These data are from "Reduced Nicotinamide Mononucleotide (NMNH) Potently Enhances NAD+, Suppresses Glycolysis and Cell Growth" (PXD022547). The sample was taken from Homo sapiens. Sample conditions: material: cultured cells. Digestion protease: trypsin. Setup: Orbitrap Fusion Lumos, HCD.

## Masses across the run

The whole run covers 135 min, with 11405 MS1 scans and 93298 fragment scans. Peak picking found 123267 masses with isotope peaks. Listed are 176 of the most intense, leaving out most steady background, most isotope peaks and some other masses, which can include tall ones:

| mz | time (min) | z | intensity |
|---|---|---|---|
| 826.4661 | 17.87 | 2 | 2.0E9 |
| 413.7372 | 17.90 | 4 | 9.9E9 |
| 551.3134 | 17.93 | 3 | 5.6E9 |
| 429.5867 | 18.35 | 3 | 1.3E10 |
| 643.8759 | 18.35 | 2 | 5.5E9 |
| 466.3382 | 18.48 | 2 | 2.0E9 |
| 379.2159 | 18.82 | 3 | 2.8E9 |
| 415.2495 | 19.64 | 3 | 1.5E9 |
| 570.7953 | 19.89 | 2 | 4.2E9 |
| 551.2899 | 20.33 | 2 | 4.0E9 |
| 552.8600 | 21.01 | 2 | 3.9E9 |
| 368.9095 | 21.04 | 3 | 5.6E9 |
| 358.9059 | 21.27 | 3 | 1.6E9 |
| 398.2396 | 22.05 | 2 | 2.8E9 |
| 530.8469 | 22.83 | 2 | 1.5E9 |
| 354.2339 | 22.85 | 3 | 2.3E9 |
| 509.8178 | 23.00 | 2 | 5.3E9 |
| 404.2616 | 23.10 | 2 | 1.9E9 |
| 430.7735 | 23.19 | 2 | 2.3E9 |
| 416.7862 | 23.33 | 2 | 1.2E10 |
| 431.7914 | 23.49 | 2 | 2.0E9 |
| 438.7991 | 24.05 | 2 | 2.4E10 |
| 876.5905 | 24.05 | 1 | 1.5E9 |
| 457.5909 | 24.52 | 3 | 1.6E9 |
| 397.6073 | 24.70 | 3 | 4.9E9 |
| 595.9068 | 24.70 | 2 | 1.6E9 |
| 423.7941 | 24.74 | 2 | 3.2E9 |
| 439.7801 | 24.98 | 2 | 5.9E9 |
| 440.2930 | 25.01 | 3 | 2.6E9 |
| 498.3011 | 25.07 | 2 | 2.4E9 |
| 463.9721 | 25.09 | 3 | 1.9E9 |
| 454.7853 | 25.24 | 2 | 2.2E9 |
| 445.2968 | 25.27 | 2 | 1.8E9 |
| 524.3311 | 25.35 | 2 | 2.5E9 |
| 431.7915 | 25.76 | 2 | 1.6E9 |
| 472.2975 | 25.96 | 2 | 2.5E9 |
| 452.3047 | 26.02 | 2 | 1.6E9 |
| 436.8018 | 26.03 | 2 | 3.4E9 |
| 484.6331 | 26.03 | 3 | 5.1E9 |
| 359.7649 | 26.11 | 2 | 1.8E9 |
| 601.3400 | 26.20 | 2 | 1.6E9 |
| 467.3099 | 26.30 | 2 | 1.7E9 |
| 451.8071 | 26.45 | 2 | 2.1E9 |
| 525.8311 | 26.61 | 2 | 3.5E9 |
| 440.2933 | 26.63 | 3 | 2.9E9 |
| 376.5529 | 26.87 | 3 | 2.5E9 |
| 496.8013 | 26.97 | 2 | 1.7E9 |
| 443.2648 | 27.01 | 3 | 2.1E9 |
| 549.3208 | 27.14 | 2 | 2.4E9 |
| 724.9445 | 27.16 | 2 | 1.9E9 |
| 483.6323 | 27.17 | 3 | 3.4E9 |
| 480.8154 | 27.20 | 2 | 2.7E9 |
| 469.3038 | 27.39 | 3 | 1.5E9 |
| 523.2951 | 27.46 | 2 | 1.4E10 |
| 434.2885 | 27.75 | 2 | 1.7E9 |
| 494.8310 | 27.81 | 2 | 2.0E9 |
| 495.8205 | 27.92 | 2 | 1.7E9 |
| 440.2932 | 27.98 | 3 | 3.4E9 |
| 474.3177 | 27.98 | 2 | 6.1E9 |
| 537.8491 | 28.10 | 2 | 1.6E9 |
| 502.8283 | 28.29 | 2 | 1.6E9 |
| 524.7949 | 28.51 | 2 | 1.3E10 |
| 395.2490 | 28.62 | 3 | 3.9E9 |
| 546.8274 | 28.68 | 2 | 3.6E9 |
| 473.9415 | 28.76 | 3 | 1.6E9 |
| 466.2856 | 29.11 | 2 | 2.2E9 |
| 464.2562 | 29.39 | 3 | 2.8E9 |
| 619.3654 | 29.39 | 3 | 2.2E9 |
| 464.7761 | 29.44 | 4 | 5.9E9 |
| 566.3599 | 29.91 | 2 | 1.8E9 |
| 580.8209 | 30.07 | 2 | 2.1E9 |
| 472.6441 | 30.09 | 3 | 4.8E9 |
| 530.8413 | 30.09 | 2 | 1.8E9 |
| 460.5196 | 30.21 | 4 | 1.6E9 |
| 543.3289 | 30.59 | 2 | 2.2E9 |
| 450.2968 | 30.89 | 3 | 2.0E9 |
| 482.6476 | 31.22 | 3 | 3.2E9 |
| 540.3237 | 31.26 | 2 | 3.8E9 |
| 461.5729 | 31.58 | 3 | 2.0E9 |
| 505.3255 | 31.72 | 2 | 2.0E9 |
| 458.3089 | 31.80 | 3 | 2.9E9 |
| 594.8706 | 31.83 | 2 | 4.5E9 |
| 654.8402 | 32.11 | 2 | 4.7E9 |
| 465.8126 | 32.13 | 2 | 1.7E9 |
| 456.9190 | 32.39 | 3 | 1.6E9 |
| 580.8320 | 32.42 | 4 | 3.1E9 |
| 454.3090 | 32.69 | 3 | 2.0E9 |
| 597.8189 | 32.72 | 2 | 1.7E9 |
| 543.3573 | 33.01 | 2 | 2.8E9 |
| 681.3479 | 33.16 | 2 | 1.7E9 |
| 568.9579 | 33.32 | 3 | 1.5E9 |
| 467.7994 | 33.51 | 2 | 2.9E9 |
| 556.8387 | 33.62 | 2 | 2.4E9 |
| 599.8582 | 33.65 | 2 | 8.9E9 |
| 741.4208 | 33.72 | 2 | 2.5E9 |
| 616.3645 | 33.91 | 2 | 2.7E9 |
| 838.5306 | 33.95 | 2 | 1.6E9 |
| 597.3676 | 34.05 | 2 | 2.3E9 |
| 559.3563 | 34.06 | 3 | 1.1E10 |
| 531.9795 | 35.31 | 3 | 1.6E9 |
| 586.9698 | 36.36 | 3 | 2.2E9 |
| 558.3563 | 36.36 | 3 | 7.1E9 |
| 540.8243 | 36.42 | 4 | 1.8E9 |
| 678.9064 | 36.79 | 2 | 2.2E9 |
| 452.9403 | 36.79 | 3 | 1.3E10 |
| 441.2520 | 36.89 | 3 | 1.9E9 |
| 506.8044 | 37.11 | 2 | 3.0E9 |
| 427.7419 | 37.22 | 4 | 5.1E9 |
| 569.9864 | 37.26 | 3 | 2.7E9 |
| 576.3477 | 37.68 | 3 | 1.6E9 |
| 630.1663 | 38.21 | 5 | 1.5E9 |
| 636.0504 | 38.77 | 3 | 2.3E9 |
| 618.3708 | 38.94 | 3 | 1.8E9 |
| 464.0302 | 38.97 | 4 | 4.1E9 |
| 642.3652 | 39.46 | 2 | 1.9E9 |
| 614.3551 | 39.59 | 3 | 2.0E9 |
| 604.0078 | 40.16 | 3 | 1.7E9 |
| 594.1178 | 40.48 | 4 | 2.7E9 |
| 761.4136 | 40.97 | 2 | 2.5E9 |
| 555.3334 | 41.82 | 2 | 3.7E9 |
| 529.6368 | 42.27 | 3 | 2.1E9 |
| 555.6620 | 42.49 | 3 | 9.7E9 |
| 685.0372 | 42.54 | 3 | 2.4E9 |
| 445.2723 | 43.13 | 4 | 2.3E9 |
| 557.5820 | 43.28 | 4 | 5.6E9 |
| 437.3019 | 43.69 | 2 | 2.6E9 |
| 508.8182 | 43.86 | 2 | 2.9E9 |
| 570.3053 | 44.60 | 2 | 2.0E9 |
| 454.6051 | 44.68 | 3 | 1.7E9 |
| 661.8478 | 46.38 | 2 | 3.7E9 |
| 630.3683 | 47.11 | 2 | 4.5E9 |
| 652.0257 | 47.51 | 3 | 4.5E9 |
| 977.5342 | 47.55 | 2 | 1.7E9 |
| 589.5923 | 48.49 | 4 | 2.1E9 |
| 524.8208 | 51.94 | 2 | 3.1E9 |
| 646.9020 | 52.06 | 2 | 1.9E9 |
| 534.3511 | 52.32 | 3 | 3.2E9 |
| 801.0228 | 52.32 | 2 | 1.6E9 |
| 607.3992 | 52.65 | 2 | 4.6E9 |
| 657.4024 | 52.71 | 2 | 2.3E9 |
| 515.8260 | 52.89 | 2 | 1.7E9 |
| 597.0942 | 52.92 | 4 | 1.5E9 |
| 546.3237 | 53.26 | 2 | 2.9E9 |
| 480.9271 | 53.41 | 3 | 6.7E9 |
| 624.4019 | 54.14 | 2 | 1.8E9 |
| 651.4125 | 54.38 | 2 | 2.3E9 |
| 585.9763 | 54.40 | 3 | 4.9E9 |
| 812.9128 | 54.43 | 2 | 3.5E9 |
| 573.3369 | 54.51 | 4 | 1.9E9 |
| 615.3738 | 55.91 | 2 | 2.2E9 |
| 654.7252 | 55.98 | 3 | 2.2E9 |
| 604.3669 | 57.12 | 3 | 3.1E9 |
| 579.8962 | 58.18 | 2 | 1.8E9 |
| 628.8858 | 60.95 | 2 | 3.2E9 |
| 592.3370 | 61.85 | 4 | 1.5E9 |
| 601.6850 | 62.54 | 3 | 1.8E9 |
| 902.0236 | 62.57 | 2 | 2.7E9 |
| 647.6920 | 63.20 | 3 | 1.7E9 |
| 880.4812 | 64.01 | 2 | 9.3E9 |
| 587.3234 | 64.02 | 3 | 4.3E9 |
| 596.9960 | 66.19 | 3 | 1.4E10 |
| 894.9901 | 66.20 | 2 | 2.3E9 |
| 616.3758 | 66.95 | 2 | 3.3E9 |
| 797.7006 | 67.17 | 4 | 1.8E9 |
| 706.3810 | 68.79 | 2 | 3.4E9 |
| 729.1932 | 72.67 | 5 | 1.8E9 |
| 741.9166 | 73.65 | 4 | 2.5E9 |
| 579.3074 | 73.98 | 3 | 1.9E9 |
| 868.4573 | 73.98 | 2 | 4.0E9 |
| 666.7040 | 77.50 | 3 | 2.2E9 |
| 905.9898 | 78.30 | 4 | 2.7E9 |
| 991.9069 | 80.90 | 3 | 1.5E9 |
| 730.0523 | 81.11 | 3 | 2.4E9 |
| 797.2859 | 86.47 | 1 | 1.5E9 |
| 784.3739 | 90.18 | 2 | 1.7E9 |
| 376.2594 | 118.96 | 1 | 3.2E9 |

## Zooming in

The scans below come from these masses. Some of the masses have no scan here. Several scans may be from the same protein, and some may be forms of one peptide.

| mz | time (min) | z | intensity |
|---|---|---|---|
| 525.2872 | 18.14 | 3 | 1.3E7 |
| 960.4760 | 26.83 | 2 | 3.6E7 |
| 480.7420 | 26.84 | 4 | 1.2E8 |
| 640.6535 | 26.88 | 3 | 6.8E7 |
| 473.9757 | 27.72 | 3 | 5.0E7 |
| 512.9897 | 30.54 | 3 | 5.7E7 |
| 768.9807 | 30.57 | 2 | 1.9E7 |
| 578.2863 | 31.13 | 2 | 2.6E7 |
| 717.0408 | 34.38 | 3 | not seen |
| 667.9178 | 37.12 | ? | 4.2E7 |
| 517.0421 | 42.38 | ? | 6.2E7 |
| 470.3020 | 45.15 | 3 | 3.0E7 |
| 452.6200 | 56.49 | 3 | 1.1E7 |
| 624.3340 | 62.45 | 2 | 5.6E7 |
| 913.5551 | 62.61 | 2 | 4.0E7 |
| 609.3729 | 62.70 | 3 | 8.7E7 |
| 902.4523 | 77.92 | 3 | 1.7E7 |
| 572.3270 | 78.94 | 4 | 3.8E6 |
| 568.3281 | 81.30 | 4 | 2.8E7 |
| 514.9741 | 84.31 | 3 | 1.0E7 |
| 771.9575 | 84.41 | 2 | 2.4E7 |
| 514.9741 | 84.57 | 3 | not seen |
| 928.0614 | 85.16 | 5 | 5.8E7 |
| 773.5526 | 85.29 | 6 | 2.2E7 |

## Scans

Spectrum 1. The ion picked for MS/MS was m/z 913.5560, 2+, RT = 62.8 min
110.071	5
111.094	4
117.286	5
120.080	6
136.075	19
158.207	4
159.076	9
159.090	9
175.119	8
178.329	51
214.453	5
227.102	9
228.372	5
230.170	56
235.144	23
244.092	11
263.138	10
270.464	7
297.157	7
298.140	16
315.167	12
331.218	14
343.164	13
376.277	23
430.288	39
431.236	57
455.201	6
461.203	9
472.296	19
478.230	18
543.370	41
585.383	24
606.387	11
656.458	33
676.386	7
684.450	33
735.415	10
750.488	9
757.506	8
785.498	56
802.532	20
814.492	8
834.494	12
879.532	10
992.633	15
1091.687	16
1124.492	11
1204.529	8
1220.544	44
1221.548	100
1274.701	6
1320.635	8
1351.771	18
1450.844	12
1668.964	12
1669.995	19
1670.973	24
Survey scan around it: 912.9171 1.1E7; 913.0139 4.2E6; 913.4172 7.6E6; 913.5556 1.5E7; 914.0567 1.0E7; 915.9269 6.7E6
Explained peaks: y1 = 376.28, y3 = 606.39, y4 = 735.42, y5 = 834.49, b2 = 750.49, b3 = 879.53, b4 = 992.63, b5 = 1091.69, b7 = 1351.77, b7^2 = 676.39, b8 = 1450.84, Imm-Y = 136.08, intact tag = 230.17
Putative IDs: {"[+229.1629]-YK[+229.1629]ELVEMVK[+229.1629]": "99%"}
From: DnaJ homolog subfamily C member 2 (DNAJC2, Q99543)

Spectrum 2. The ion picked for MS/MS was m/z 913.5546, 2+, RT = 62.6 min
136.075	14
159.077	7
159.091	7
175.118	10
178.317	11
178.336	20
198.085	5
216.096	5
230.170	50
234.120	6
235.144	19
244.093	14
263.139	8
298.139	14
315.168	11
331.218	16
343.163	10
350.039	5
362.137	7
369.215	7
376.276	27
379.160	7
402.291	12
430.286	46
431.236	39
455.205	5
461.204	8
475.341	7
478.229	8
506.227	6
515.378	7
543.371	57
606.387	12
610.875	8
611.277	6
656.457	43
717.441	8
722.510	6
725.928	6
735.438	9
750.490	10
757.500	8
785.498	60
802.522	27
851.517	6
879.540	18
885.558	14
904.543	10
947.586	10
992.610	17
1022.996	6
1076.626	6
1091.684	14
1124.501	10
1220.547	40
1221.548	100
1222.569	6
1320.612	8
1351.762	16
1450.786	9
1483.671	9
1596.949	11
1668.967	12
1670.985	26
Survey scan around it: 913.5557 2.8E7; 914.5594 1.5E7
Same precursor as scan 1 and at about the same time. The peaks in common include scan 1's b2, b3, b5, b7, y1 and y3.
Explained peaks: y1 = 376.28, y2 = 475.34, y3 = 606.39, y4 = 735.44, y6 = 947.59, y7 = 1076.63, y8^2 = 717.44, b2 = 750.49, b3 = 879.54, b4 = 992.61, b5 = 1091.68, b6^2 = 610.88, b7 = 1351.76, b8^2 = 725.93, a2 = 722.51, parent-18^2 = 904.54, Imm-Y = 136.08, intact tag = 230.17
Putative IDs: {"[+229.1629]-YK[+229.1629]ELVEMVK[+229.1629]": "99%"}
From: DnaJ homolog subfamily C member 2 (DNAJC2, Q99543)

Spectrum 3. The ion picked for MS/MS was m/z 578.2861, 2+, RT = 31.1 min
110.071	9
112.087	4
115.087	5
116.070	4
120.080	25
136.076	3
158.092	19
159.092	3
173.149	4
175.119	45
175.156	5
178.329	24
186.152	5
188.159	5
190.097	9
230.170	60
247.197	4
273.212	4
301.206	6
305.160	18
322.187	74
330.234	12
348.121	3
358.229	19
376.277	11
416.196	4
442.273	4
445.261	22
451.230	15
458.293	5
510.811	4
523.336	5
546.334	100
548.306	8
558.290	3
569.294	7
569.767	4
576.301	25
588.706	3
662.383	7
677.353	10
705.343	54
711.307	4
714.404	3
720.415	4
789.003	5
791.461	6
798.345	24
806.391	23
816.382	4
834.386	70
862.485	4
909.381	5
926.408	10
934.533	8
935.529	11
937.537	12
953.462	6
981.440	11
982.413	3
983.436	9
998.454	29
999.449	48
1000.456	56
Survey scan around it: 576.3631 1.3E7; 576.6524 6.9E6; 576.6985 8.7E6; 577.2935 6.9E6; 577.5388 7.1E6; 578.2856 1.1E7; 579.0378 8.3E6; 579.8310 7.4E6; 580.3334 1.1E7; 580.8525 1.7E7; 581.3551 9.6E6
Explained peaks: y1 = 175.12, y2 = 322.19, y3 = 451.23, y5 = 711.31, y6 = 798.35, b1 = 358.23, b2 = 445.26, b3 = 576.30, b4 = 705.34, b5 = 834.39, y1-17 = 158.09, y2-17 = 305.16, b3-18 = 558.29, b5-18 = 816.38, a1 = 330.23, a3 = 548.31, a4 = 677.35, a5 = 806.39, int(SME) = 348.12, Imm-R-17 = 112.09, Imm-F = 120.08, intact tag = 230.17
Putative IDs: {"[+229.1629]-QSMEEFR": "99%"}
From: Integrator complex subunit 7 (INTS7, Q9NVH2)

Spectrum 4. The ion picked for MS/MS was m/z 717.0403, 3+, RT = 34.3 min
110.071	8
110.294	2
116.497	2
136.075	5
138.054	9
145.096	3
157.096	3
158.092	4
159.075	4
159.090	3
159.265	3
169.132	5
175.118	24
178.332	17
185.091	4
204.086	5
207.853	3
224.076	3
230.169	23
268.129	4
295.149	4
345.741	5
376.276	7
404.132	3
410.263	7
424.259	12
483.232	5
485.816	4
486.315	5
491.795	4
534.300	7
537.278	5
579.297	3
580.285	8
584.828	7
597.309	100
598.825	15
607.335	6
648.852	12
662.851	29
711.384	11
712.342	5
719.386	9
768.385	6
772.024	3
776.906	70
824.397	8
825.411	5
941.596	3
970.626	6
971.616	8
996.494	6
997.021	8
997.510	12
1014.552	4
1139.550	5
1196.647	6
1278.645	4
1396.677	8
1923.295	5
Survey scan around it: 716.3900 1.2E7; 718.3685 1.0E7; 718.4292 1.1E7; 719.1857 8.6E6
Explained peaks: y1 = 175.12, y5 = 597.31, y6 = 712.34, y7 = 825.41, y10 = 1139.55, b3^2 = 424.26, b5^2 = 534.30, b6 = 1196.65, b6^2 = 598.83, b7^2 = 662.85, b8^2 = 719.39, b9^2 = 776.91, y1-17 = 158.09, y2-17 = 295.15, y4-17 = 483.23, y5-18 = 579.30, y5-17 = 580.29, b9-17^2 = 768.39, int(PS-28) = 157.10, int(PS) = 185.09, Imm-H = 110.07, Imm-Y = 136.08, intact tag = 230.17
Putative IDs: {"[+229.1629]-MK[+229.1629]EYGEQIDPSTHR": "99%"}
From: Protein canopy homolog 2 (CNPY2, Q9Y2B0)

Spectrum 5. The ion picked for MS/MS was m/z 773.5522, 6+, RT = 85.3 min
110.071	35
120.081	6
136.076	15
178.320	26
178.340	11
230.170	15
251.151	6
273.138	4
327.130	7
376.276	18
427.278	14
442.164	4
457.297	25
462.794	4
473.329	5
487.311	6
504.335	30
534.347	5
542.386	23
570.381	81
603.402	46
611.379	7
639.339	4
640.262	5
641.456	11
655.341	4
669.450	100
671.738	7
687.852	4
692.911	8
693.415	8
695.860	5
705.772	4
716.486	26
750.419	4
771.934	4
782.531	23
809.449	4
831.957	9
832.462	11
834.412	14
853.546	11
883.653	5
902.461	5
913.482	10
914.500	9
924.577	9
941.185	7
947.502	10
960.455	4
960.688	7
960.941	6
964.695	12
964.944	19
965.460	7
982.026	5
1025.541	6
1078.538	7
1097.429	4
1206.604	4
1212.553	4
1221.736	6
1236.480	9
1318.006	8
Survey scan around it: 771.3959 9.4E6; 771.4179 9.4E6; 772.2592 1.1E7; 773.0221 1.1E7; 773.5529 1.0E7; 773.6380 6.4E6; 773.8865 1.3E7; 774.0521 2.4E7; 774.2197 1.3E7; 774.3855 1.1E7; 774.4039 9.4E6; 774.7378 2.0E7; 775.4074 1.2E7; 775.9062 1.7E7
Explained peaks: y1 = 376.28, y2 = 504.34, y3 = 603.40, y4 = 716.49, y5 = 853.55, y5^2 = 427.28, y6 = 924.58, y6^2 = 462.79, y9^2 = 611.38, y10^2 = 692.91, y11^2 = 750.42, y12^2 = 831.96, y13^2 = 913.48, y14^2 = 982.03, y15^2 = 1025.54, b3 = 457.30, b4 = 570.38, b5 = 669.45, b6 = 782.53, y2-17 = 487.31, a4 = 542.39, a5 = 641.46, int(HL) = 251.15, int(PND) = 327.13, int(YYD) = 442.16, Imm-H = 110.07, Imm-Y = 136.08, intact tag = 230.17, y10^2+i = 693.42, y12^2+i = 832.46
Putative IDs: {"[+229.1629]-LGGIVLPNDGQC[+57.0215]HLENNMYTMSHYYDYPSIAHLVQK[+229.1629]": "90%"}
From: Integrin beta-1 (ITGB1, P05556)

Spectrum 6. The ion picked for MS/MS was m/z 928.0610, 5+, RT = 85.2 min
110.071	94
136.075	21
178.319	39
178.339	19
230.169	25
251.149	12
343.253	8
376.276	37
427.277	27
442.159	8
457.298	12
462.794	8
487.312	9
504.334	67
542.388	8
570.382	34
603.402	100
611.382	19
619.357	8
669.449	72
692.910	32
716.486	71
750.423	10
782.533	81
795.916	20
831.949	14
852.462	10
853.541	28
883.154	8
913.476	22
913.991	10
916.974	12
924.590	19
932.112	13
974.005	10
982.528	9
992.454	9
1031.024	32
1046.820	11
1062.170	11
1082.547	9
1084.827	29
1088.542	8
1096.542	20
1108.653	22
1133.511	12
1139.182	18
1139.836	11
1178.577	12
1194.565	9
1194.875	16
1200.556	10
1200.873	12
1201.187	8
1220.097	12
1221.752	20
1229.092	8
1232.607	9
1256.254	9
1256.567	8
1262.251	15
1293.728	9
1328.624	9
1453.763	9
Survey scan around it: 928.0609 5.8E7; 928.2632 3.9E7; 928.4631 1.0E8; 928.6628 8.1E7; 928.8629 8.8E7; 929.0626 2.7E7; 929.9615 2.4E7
Same neutral mass as scan 5, in a different charge state and at about the same time. Recurring here: scan 5's y5^2, y6, y6^2, y9^2, y10^2, y11^2, y12^2 and y13^2.
Explained peaks: y1 = 376.28, y2 = 504.33, y3 = 603.40, y4 = 716.49, y5 = 853.54, y5^2 = 427.28, y6 = 924.59, y6^2 = 462.79, y9 = 1221.75, y9^2 = 611.38, y10^2 = 692.91, y11^2 = 750.42, y12^2 = 831.95, y13^2 = 913.48, b1 = 343.25, b3 = 457.30, b4 = 570.38, b5 = 669.45, b6 = 782.53, b9 = 1108.65, b11 = 1293.73, b12 = 1453.76, b13^2 = 795.92, b14^2 = 852.46, b15^2 = 916.97, b16^2 = 974.01, b17^2 = 1031.02, b18^2 = 1096.54, b26^3 = 1084.83, b27^3 = 1139.18, b29^3 = 1200.56, y2-17 = 487.31, y16-17^2 = 1082.55, b20-17^2 = 1220.10, b22-18^2 = 1328.62, a4 = 542.39, int(HL) = 251.15, int(YYD) = 442.16, int(PSIAHL) = 619.36, Imm-H = 110.07, Imm-Y = 136.08, intact tag = 230.17
Putative IDs: {"[+229.1629]-LGGIVLPNDGQC[+57.0215]HLENNMYTMSHYYDYPSIAHLVQK[+229.1629]": "99%"}
From: Integrin beta-1 (ITGB1, P05556)

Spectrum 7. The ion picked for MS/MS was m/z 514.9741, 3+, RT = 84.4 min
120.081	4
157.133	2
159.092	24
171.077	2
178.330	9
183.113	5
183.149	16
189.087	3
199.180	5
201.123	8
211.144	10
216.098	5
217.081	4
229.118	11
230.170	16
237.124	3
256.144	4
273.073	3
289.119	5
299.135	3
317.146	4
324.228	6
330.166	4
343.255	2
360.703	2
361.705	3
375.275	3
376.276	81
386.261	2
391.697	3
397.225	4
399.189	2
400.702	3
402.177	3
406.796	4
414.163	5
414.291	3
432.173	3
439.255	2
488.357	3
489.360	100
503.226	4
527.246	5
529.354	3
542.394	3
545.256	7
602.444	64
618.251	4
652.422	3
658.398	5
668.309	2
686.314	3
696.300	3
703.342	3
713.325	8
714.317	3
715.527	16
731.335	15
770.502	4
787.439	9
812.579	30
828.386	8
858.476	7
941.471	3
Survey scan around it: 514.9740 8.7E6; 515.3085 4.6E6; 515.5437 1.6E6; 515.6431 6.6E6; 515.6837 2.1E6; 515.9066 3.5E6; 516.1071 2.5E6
Explained peaks: y1 = 376.28, y2 = 489.36, y3 = 602.44, y4 = 715.53, y5 = 812.58, y5^2 = 406.80, b2 = 229.12, b3 = 330.17, b5 = 545.26, b6 = 731.34, b7 = 828.39, b8 = 941.47, b4-18 = 399.19, b5-18 = 527.25, b6-18 = 713.33, a2 = 201.12, a6 = 703.34, int(TS-18) = 171.08, int(PL-28) = 183.15, int(TS) = 189.09, int(PL) = 211.14, int(SQ) = 216.10, int(DT) = 217.08, int(TSQ-18) = 299.14, int(TSQ) = 317.15, int(PLL) = 324.23, int(WPL) = 397.23, int(SQW) = 402.18, int(DTSQ) = 432.17, int(TSQW) = 503.23, Imm-W = 159.09, intact tag = 230.17
Putative IDs: {"LDTSQWPLLLK[+229.1629]": "99%"}
From: H/ACA ribonucleoprotein complex subunit DKC1 (DKC1, O60832)

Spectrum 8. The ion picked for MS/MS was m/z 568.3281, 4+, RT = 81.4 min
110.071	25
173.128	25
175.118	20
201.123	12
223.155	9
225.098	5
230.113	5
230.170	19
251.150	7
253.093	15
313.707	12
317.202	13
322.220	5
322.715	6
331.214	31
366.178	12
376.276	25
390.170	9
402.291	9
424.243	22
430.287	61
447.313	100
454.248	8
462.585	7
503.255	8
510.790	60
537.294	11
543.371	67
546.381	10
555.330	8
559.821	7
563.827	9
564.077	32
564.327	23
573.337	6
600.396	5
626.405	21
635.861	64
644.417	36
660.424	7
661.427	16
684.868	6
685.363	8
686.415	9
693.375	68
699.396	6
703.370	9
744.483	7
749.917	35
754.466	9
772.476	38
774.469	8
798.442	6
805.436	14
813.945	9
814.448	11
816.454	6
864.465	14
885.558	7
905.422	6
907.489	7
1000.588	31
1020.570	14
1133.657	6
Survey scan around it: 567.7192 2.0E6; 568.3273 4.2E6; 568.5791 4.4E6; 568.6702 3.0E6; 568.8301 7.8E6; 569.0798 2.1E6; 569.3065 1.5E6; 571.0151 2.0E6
Explained peaks: y1 = 175.12, y3^2 = 331.21, y5 = 907.49, y5^2 = 454.25, y6 = 1020.57, y6^2 = 510.79, y7 = 1133.66, y8^2 = 635.86, y8^3 = 424.24, y9^2 = 693.38, y9^3 = 462.59, y10^2 = 749.92, y11^2 = 813.95, y12^2 = 864.47, b1 = 317.20, b2 = 430.29, b3 = 543.37, b4 = 644.42, b5 = 772.48, b6 = 885.56, b7 = 1000.59, b14^3 = 699.40, y9-17^2 = 684.87, b4-18 = 626.41, b5-18 = 754.47, a2 = 402.29, a5 = 744.48, parent-18^4 = 563.83, parent-17^4 = 564.08, int(HI-28) = 223.16, int(DH-28) = 225.10, int(TQ) = 230.11, int(HI) = 251.15, int(DH) = 253.09, int(IDH) = 366.18, Imm-H = 110.07, intact tag = 230.17, parent-17^4+i = 564.33, y11^2+i = 814.45
Putative IDs: {"[+229.1629]-SILTQIDHILMDK[+229.1629]ER": "99%"}
From: Protein AATF (AATF, Q9NY61)

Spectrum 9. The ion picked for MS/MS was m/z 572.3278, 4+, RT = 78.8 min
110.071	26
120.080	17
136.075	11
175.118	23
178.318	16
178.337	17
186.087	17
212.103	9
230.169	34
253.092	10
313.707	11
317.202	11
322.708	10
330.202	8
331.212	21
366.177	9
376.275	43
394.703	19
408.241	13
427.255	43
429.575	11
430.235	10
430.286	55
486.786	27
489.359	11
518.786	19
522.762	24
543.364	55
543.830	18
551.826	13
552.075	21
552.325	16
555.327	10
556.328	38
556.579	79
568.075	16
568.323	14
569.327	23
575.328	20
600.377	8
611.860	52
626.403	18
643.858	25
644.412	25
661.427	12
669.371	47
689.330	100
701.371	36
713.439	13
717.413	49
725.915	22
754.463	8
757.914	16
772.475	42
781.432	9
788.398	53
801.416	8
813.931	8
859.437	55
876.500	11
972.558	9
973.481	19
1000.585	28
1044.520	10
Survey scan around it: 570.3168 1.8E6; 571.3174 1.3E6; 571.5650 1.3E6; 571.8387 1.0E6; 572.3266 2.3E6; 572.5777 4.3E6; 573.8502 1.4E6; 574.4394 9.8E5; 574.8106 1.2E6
Against scan 8, the neutral mass is about 16.00 Da heavier. The peaks in common include scan 8's b1, b2, b3, b4, b5, b7, y1 and y3^2. Shifted by that mass, divided by the ion's charge: scan 8's y6^2 to 518.79, y8^2 to 643.86, y8^3 to 429.58, y9^2 to 701.37, y10^2 to 757.91.
Explained peaks: y1 = 175.12, y3^2 = 331.21, y6^2 = 518.79, y7^2 = 575.33, y8^2 = 643.86, y8^3 = 429.58, y9^2 = 701.37, y10^2 = 757.91, b1 = 317.20, b2 = 430.29, b3 = 543.36, b4 = 644.41, b5 = 772.48, b7 = 1000.59, b8^2 = 569.33, y6-64^2 = 486.79, y8-64^2 = 611.86, y9-64^2 = 669.37, y10-64^2 = 725.92, b4-18 = 626.40, b5-18 = 754.46, parent-64^4 = 556.33, parent-17^4 = 568.08, int(IDH) = 366.18, Imm-H = 110.07, intact tag = 230.17, parent-64^4+i = 556.58, parent-17^4+i = 568.32
Putative IDs: {"[+229.1629]-SILTQIDHILM[+15.9949]DK[+229.1629]ER": "99%"}
From: Protein AATF (AATF, Q9NY61)

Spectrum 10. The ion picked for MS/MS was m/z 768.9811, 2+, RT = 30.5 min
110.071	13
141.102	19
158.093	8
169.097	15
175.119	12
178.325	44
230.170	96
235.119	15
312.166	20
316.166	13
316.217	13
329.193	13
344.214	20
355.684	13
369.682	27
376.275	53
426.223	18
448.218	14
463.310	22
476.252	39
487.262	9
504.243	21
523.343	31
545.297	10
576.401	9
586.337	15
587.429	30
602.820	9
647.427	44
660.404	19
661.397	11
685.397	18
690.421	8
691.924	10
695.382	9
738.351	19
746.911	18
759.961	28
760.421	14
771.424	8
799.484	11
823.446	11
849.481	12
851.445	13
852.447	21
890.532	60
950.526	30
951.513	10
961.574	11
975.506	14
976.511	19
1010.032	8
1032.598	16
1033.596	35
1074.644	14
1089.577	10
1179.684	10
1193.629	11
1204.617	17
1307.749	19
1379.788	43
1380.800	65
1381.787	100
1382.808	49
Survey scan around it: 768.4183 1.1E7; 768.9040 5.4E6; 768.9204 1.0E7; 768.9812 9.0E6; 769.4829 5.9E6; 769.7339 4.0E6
Explained peaks: y1 = 376.28, y2 = 463.31, y3 = 576.40, y4 = 647.43, y6 = 849.48, y7 = 950.53, b1 = 587.43, b4 = 890.53, b5 = 961.57, b6 = 1074.64, intact tag = 230.17
Putative IDs: {"[+229.1629]-K[+229.1629]TSDALSK[+229.1629]": "99%"}
From: B-cell receptor-associated protein 29 (BCAP29, Q9UHQ4)
Looks chimeric with: [+229.1629]-NC[+57.0215]PHIVVGTPGR (2+), giving y1 = 175.12, y3 = 329.19, y5 = 487.26, b2 = 504.24, y7 = 685.40, b4 = 738.35, y10 = 1032.60

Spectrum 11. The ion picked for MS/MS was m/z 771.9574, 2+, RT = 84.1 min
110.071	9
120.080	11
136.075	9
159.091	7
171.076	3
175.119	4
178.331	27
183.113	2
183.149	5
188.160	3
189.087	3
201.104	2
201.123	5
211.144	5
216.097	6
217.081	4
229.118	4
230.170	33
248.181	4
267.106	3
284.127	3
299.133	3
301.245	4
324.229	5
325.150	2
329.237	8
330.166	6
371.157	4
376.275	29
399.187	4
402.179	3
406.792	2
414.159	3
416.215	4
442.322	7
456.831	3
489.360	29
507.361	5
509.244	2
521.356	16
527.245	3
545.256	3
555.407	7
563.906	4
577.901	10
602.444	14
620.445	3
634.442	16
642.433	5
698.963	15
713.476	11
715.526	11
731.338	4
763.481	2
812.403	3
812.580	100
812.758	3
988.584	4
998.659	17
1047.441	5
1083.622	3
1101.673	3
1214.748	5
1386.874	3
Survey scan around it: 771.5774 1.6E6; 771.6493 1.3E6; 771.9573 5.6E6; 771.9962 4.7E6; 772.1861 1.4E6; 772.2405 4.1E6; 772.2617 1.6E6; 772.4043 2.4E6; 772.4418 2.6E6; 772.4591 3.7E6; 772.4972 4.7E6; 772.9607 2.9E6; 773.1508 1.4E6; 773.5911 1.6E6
The same neutral mass as scan 7, in a different charge state and at about the same time. The peaks in common include scan 7's b5, b6, y1, y2, y3, y4, y5 and y5^2.
Explained peaks: y1 = 376.28, y2 = 489.36, y3 = 602.44, y4 = 715.53, y5 = 812.58, y5^2 = 406.79, y6 = 998.66, b2 = 229.12, b3 = 330.17, b5 = 545.26, b6 = 731.34, b4-18 = 399.19, b5-18 = 527.25, a2 = 201.12, int(TS-18) = 171.08, int(PL-28) = 183.15, int(TS) = 189.09, int(PL) = 211.14, int(SQ) = 216.10, int(DT) = 217.08, int(PLL) = 324.23, int(SQW) = 402.18, Imm-W = 159.09, intact tag = 230.17
Putative IDs: {"LDTSQWPLLLK[+229.1629]": "99%"}
From: H/ACA ribonucleoprotein complex subunit DKC1 (DKC1, O60832)

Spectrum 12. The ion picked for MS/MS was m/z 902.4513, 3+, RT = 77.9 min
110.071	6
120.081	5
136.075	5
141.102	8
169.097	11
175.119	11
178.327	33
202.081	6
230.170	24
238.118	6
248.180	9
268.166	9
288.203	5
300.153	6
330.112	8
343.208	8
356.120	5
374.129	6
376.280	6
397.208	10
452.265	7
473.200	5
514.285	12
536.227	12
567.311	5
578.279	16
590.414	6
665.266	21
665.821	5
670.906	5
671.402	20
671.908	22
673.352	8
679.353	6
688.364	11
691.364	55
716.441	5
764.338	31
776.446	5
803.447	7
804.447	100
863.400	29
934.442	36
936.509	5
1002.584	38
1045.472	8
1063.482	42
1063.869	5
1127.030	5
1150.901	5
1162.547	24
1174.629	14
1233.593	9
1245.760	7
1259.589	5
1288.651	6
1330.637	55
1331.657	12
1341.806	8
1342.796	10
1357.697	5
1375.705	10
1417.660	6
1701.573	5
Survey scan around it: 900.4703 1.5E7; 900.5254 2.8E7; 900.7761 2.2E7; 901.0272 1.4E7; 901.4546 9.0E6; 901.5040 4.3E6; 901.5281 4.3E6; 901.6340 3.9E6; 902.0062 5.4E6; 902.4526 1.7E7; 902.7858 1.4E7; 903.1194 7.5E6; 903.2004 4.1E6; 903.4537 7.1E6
Explained peaks: y1 = 175.12, y4 = 536.23, y5 = 665.27, y6 = 764.34, y7 = 863.40, y8 = 934.44, y9 = 1063.48, y10 = 1162.55, y11 = 1233.59, y12 = 1330.64, y12^2 = 665.82, y13 = 1417.66, b3 = 578.28, b4 = 691.36, b5 = 804.45, b7 = 1002.58, b9 = 1174.63, b11 = 1375.71, y9-18 = 1045.47, b4-18 = 673.35, b11-18 = 1357.70, int(PA-28) = 141.10, int(PA) = 169.10, int(NS) = 202.08, int(PAV) = 268.17, int(AVE) = 300.15, int(GDNS) = 374.13, int(PAVE) = 397.21, int(PAVEAV) = 567.31, intact tag = 230.17
Putative IDs: {"[+229.1629]-C[+57.0215]STLLVVGDNSPAVEAVVEC[+57.0215]NSR": "99%"}
From: Protein NDRG3 (NDRG3, Q9UGV2)

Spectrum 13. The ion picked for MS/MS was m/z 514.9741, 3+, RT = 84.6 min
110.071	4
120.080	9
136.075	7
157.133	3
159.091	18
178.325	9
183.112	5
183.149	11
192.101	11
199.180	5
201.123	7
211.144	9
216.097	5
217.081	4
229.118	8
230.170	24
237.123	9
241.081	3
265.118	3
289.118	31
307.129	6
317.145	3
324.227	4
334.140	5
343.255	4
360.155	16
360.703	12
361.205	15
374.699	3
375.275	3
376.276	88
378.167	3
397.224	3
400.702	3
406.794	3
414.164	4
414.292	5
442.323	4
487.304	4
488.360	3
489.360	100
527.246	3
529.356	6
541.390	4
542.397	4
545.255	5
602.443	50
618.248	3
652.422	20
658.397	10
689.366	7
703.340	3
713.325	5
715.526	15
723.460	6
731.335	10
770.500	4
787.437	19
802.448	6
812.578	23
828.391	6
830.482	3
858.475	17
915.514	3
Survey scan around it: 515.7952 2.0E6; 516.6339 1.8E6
The same precursor as scan 7 and at about the same time. The peaks in common include that scan's b6, b7, y1, y2, y3, y4, y5 and y5^2.
Explained peaks: y1 = 376.28, y2 = 489.36, y3 = 602.44, y4 = 715.53, y5 = 812.58, y5^2 = 406.79, b2 = 229.12, b5 = 545.26, b6 = 731.34, b7 = 828.39, b5-18 = 527.25, b6-18 = 713.33, a2 = 201.12, a6 = 703.34, int(PL-28) = 183.15, int(PL) = 211.14, int(SQ) = 216.10, int(DT) = 217.08, int(TSQ) = 317.15, int(PLL) = 324.23, int(WPL) = 397.22, Imm-W = 159.09, intact tag = 230.17
Putative IDs: {"LDTSQWPLLLK[+229.1629]": "99%"}
From: H/ACA ribonucleoprotein complex subunit DKC1 (DKC1, O60832)

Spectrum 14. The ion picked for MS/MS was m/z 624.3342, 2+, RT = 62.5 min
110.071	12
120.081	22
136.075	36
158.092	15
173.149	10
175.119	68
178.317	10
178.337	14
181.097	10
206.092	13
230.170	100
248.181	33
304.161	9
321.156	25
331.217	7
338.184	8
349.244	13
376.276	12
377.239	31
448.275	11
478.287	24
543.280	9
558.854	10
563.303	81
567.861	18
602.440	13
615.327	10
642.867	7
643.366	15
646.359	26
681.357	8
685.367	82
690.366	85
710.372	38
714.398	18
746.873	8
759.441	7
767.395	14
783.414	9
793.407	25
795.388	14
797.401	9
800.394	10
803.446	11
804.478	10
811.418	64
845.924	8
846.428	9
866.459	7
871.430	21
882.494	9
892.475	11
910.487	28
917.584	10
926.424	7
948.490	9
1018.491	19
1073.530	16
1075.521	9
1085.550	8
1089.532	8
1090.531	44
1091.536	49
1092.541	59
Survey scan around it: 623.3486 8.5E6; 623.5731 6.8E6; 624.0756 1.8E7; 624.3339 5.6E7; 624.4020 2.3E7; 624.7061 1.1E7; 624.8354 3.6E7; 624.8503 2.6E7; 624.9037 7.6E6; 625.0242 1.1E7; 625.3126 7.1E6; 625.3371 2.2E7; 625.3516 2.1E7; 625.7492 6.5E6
Explained peaks: y1 = 175.12, y2 = 338.18, y5 = 685.37, y6 = 800.39, y7 = 871.43, b1 = 377.24, b2 = 448.28, b3 = 563.30, b4 = 710.37, b5 = 811.42, b6 = 910.49, y1-17 = 158.09, y2-17 = 321.16, b5-18 = 793.41, b6-18 = 892.48, a1 = 349.24, a6 = 882.49, parent-18^2 = 615.33, Imm-F = 120.08, Imm-Y = 136.08, intact tag = 230.17
Putative IDs: {"[+229.1629]-FADFTVYR": "99%"}
From: Protein AATF (AATF, Q9NY61)

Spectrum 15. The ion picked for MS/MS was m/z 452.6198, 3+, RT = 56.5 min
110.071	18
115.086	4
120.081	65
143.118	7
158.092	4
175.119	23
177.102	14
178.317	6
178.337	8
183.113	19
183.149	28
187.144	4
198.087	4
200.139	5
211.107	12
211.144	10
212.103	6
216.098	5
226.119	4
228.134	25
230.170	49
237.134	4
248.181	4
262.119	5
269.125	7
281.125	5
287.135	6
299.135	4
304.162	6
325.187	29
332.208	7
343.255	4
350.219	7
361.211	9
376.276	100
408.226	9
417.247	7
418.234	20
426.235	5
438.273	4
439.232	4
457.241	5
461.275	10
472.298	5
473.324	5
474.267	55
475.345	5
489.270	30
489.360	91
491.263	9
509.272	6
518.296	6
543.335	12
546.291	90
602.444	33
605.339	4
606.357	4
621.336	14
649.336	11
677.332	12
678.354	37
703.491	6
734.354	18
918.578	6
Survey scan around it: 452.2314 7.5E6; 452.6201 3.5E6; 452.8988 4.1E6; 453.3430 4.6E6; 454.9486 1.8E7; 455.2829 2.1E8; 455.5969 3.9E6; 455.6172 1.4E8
Explained peaks: y1 = 376.28, y2 = 489.36, y3 = 602.44, y4 = 703.49, y6 = 918.58, b2 = 228.13, b3 = 325.19, b4 = 438.27, b2-17 = 211.11, a2 = 200.14, int(PINT) = 426.24, int(NPIN) = 439.23, intact tag = 230.17
Putative IDs: {"LNPINTTLLK[+229.1629]": "99%"}
From: Protein NDRG3 (NDRG3, Q9UGV2)

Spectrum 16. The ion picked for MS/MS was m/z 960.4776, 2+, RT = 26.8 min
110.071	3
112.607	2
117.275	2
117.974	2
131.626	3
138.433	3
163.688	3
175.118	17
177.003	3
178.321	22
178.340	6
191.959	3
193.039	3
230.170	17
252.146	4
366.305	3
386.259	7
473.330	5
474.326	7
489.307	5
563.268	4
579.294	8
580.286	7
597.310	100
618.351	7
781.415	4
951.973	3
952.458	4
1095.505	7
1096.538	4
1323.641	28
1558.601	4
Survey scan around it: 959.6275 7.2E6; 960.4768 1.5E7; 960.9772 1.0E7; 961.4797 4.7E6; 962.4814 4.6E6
Explained peaks: y1 = 175.12, y5 = 597.31, b2 = 489.31, b3 = 618.35, b4 = 781.42, b9 = 1323.64, y5-18 = 579.29, y5-17 = 580.29, parent-17^2 = 951.97, Imm-H = 110.07, intact tag = 230.17
Putative IDs: {"MK[+229.1629]EYGEQIDPSTHR": "80%", "none of these": "20%"}
From: Protein canopy homolog 2 (CNPY2, Q9Y2B0), if the peptide is right

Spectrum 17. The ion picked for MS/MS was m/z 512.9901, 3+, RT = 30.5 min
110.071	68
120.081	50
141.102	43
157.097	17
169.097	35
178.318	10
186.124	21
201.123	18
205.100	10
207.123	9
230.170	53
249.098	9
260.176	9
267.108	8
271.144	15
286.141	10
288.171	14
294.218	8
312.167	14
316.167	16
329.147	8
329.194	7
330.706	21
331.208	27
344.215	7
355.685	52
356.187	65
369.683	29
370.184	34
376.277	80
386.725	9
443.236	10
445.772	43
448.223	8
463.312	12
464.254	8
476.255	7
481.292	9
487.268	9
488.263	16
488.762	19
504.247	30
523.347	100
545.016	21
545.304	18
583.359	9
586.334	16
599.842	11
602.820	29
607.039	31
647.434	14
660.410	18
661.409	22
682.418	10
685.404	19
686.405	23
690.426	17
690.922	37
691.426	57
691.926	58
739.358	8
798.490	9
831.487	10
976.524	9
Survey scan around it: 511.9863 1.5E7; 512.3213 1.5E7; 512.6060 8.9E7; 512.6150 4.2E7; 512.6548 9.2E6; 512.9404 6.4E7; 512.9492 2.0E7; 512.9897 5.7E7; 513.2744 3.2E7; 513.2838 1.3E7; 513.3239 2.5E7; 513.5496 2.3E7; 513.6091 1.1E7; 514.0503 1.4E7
Same neutral mass as scan 10, in a different charge state and at about the same time. Shared peaks include that scan's y1, y2 and y4.
Explained peaks: y1 = 376.28, y2 = 463.31, y4 = 647.43, b1^2 = 294.22, b4^2 = 445.77, b5^2 = 481.29, y6-18 = 831.49, intact tag = 230.17
Putative IDs: {"[+229.1629]-K[+229.1629]TSDALSK[+229.1629]": "90%"}
From: B-cell receptor-associated protein 29 (BCAP29, Q9UHQ4)
Looks chimeric with: [+229.1629]-NC[+57.0215]PHIVVGTPGR (3+), giving y3 = 329.19, y5 = 487.27, b2 = 504.25, y6 = 586.33, y7 = 685.40, y8 = 798.49

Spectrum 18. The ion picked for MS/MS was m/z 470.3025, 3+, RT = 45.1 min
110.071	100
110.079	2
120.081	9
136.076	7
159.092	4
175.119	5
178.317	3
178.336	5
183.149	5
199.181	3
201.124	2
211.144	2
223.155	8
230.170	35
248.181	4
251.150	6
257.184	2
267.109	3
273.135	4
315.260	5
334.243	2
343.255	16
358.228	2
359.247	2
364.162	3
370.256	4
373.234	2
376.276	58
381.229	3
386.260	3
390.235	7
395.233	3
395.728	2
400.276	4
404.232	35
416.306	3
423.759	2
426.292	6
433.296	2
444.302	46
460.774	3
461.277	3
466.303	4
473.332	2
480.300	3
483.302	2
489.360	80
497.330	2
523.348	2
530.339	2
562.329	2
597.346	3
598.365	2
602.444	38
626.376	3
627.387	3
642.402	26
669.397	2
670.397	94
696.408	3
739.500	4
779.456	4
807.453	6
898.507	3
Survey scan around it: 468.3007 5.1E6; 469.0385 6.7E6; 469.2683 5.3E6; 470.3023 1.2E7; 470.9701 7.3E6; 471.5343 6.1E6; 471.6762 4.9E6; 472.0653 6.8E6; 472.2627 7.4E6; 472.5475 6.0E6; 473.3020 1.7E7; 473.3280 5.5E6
Explained peaks: y1 = 376.28, y2 = 489.36, y3 = 602.44, y4 = 739.50, y4^2 = 370.26, y6^2 = 483.30, b1 = 343.26, b2 = 444.30, b4 = 670.40, b5 = 807.45, b5^2 = 404.23, b6^2 = 460.77, y1-17 = 359.25, b2-18 = 426.29, b3-18 = 523.35, a1 = 315.26, a2 = 416.31, a4 = 642.40, a5 = 779.46, int(HL-28) = 223.16, int(HL) = 251.15, int(EH) = 267.11, int(PEH) = 364.16, Imm-H = 110.07, intact tag = 230.17, b6^2+i = 461.28
Putative IDs: {"[+229.1629]-LTPEHLIK[+229.1629]": "99%"}
From: E1A-binding protein p400 (EP400, Q96L91)

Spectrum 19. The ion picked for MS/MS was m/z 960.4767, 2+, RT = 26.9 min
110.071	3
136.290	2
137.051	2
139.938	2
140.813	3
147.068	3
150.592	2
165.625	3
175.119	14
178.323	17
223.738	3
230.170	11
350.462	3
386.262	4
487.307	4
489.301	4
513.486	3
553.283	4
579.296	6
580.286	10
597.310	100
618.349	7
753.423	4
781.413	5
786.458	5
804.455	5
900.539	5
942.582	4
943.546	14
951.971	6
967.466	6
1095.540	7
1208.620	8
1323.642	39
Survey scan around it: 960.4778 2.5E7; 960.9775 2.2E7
Compared with scan 4, this peptide measures about 229.16 Da lighter. Recurring here: that scan's y1 and y5. Moved by the same mass: that scan's b6 to 967.47.
Explained peaks: y1 = 175.12, y5 = 597.31, b2 = 489.30, b3 = 618.35, b4 = 781.41, b6 = 967.47, b7 = 1095.54, b8 = 1208.62, b9 = 1323.64, y5-18 = 579.30, y5-17 = 580.29, parent-17^2 = 951.97, int(K[+229.1629]E) = 487.31, Imm-H = 110.07, intact tag = 230.17
Putative IDs: {"MK[+229.1629]EYGEQIDPSTHR": "99%"}
From: Protein canopy homolog 2 (CNPY2, Q9Y2B0)

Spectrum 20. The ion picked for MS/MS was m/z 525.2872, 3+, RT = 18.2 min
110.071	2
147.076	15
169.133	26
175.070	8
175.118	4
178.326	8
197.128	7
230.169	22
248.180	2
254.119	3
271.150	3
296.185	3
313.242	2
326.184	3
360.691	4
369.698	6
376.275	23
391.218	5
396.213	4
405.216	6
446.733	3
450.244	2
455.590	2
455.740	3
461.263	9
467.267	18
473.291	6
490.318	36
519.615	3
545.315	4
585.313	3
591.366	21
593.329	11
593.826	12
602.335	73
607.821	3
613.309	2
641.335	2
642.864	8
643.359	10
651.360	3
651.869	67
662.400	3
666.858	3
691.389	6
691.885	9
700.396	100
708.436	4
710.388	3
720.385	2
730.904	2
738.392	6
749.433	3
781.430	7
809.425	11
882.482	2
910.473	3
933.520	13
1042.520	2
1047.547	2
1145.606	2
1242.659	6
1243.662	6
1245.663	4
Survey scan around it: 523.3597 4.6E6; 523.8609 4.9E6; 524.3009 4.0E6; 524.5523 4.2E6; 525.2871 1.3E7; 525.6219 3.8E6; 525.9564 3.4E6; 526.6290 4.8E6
Explained peaks: y1 = 376.28, y2 = 490.32, y3 = 591.37, y3^2 = 296.19, y4 = 662.40, y5 = 749.43, y7 = 933.52, y7^2 = 467.27, y8^2 = 545.32, y9^2 = 602.34, y10^2 = 651.87, y11^2 = 700.40, b2 = 175.07, b6 = 641.34, b7 = 738.39, b7^2 = 369.70, y2-17 = 473.29, y9-18^2 = 593.33, y9-17^2 = 593.83, y10-18^2 = 642.86, y10-17^2 = 643.36, y11-18^2 = 691.39, y11-17^2 = 691.89, b7-18 = 720.39, b7-18^2 = 360.69, a2 = 147.08, parent-17^3 = 519.62, int(PV-28) = 169.13, int(PV) = 197.13, int(NR) = 271.15, int(PVNRPS) = 651.36, intact tag = 230.17
Putative IDs: {"SSPVNRPSSATNK[+229.1629]": "99%"}
From: E1A-binding protein p400 (EP400, Q96L91)

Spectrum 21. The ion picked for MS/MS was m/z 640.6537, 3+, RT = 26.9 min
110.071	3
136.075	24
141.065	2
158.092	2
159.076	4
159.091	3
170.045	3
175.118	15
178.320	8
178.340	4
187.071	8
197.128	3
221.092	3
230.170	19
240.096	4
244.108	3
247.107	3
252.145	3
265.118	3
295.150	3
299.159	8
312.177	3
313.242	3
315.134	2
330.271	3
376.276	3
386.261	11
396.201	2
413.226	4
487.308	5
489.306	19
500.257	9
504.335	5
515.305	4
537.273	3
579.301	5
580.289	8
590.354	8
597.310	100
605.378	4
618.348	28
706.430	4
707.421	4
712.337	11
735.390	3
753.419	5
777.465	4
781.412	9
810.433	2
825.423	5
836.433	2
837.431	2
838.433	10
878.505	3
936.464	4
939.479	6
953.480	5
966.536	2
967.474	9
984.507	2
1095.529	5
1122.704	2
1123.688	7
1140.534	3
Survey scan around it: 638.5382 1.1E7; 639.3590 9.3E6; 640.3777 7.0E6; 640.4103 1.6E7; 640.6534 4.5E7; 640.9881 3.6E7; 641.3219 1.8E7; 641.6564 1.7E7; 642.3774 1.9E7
Same neutral mass as scan 19, in a different charge state and at about the same time. The peaks in common include that scan's b2, b3, b4, b6, b7, y1 and y5.
Explained peaks: y1 = 175.12, y2 = 312.18, y3 = 413.23, y4 = 500.26, y5 = 597.31, y5^2 = 299.16, y6 = 712.34, y7 = 825.42, y8 = 953.48, b2 = 489.31, b3 = 618.35, b4 = 781.41, b5 = 838.43, b6 = 967.47, b7 = 1095.53, y1-17 = 158.09, y2-17 = 295.15, y3-17 = 396.20, y5-18 = 579.30, y5-17 = 580.29, a3 = 590.35, a4 = 753.42, a5 = 810.43, a6 = 939.48, int(GE-28) = 159.08, int(GE) = 187.07, int(YG) = 221.09, int(K[+229.1629]E) = 487.31, Imm-H = 110.07, Imm-Y = 136.08, intact tag = 230.17
Putative IDs: {"MK[+229.1629]EYGEQIDPSTHR": "99%"}
From: Protein canopy homolog 2 (CNPY2, Q9Y2B0)

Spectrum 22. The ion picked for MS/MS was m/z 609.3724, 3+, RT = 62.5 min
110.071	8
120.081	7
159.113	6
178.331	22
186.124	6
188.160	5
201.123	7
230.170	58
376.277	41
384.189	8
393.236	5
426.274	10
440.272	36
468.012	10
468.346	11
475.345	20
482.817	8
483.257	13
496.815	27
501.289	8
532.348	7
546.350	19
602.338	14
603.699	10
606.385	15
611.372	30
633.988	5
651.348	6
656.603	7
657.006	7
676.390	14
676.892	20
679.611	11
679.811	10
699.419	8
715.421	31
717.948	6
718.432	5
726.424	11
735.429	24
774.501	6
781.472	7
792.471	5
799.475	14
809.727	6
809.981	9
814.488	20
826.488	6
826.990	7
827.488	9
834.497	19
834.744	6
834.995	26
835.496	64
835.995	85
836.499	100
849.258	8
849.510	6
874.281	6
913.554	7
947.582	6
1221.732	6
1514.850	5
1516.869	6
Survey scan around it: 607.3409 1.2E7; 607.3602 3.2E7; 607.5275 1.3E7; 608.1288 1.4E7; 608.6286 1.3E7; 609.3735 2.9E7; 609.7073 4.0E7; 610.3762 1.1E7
The same neutral mass as scan 2, at another charge and at about the same time. Shared peaks include scan 2's y1, y2, y3, y4 and y6.
Explained peaks: y1 = 376.28, y2 = 475.35, y3 = 606.39, y4 = 735.43, y5 = 834.50, y6 = 947.58, b1 = 393.24, b3^2 = 440.27, b4^2 = 496.82, b5^2 = 546.35, b7^2 = 676.39, parent-17^3 = 603.70, parent^2 = 913.55, intact tag = 230.17, b7^2+i = 676.89
Putative IDs: {"[+229.1629]-YK[+229.1629]ELVEMVK[+229.1629]": "99%"}
From: DnaJ homolog subfamily C member 2 (DNAJC2, Q99543)

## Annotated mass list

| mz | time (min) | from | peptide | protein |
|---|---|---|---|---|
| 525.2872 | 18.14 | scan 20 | SSPVNRPSSATNK[+229.1629] | EP400 |
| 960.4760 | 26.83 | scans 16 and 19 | MK[+229.1629]EYGEQIDPSTHR | CNPY2 |
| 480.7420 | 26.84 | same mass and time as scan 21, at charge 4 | MK[+229.1629]EYGEQIDPSTHR | CNPY2 |
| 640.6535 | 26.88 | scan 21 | MK[+229.1629]EYGEQIDPSTHR | CNPY2 |
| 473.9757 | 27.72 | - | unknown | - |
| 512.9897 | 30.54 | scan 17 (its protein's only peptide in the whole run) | [+229.1629]-K[+229.1629]TSDALSK[+229.1629] | BCAP29 (rests on one peptide) |
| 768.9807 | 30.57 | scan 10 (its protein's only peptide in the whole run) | [+229.1629]-K[+229.1629]TSDALSK[+229.1629] | BCAP29 (rests on one peptide) |
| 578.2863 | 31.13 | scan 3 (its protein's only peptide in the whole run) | [+229.1629]-QSMEEFR | INTS7 (rests on one peptide) |
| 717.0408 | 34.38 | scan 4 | [+229.1629]-MK[+229.1629]EYGEQIDPSTHR | CNPY2 |
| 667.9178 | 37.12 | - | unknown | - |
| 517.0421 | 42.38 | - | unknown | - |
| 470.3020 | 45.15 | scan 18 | [+229.1629]-LTPEHLIK[+229.1629] | EP400 |
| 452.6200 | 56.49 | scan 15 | LNPINTTLLK[+229.1629] | NDRG3 |
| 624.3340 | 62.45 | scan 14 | [+229.1629]-FADFTVYR | AATF |
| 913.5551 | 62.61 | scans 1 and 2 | [+229.1629]-YK[+229.1629]ELVEMVK[+229.1629] | DNAJC2 |
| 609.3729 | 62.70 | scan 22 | [+229.1629]-YK[+229.1629]ELVEMVK[+229.1629] | DNAJC2 |
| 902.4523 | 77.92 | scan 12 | [+229.1629]-C[+57.0215]STLLVVGDNSPAVEAVVEC[+57.0215]NSR | NDRG3 |
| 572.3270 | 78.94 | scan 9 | [+229.1629]-SILTQIDHILM[+15.9949]DK[+229.1629]ER | AATF |
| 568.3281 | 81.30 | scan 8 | [+229.1629]-SILTQIDHILMDK[+229.1629]ER | AATF |
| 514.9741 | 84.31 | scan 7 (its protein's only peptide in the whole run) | LDTSQWPLLLK[+229.1629] | DKC1 (rests on one peptide) |
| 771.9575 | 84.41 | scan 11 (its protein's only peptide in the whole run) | LDTSQWPLLLK[+229.1629] | DKC1 (rests on one peptide) |
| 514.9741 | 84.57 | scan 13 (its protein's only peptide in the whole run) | LDTSQWPLLLK[+229.1629] | DKC1 (rests on one peptide) |
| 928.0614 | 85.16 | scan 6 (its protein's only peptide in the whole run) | [+229.1629]-LGGIVLPNDGQC[+57.0215]HLENNMYTMSHYYDYPSIAHLVQK[+229.1629] | ITGB1 (rests on one peptide) |
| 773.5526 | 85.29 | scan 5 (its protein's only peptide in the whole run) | [+229.1629]-LGGIVLPNDGQC[+57.0215]HLENNMYTMSHYYDYPSIAHLVQK[+229.1629] | ITGB1 (rests on one peptide) |

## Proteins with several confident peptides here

- Scans 8, 9 and 14: 2 peptides of Protein AATF (AATF, Q9NY61). These scans cover residues 356-363 and 391-405 of its 560 residues.
- Scans 12 and 15: 2 peptides of Protein NDRG3 (NDRG3, Q9UGV2). These scans cover residues 254-286 of its 375 residues.
- Scans 18 and 20: 2 peptides of E1A-binding protein p400 (EP400, Q96L91). These scans cover residues 721-733 and 2812-2819 of its 3159 residues.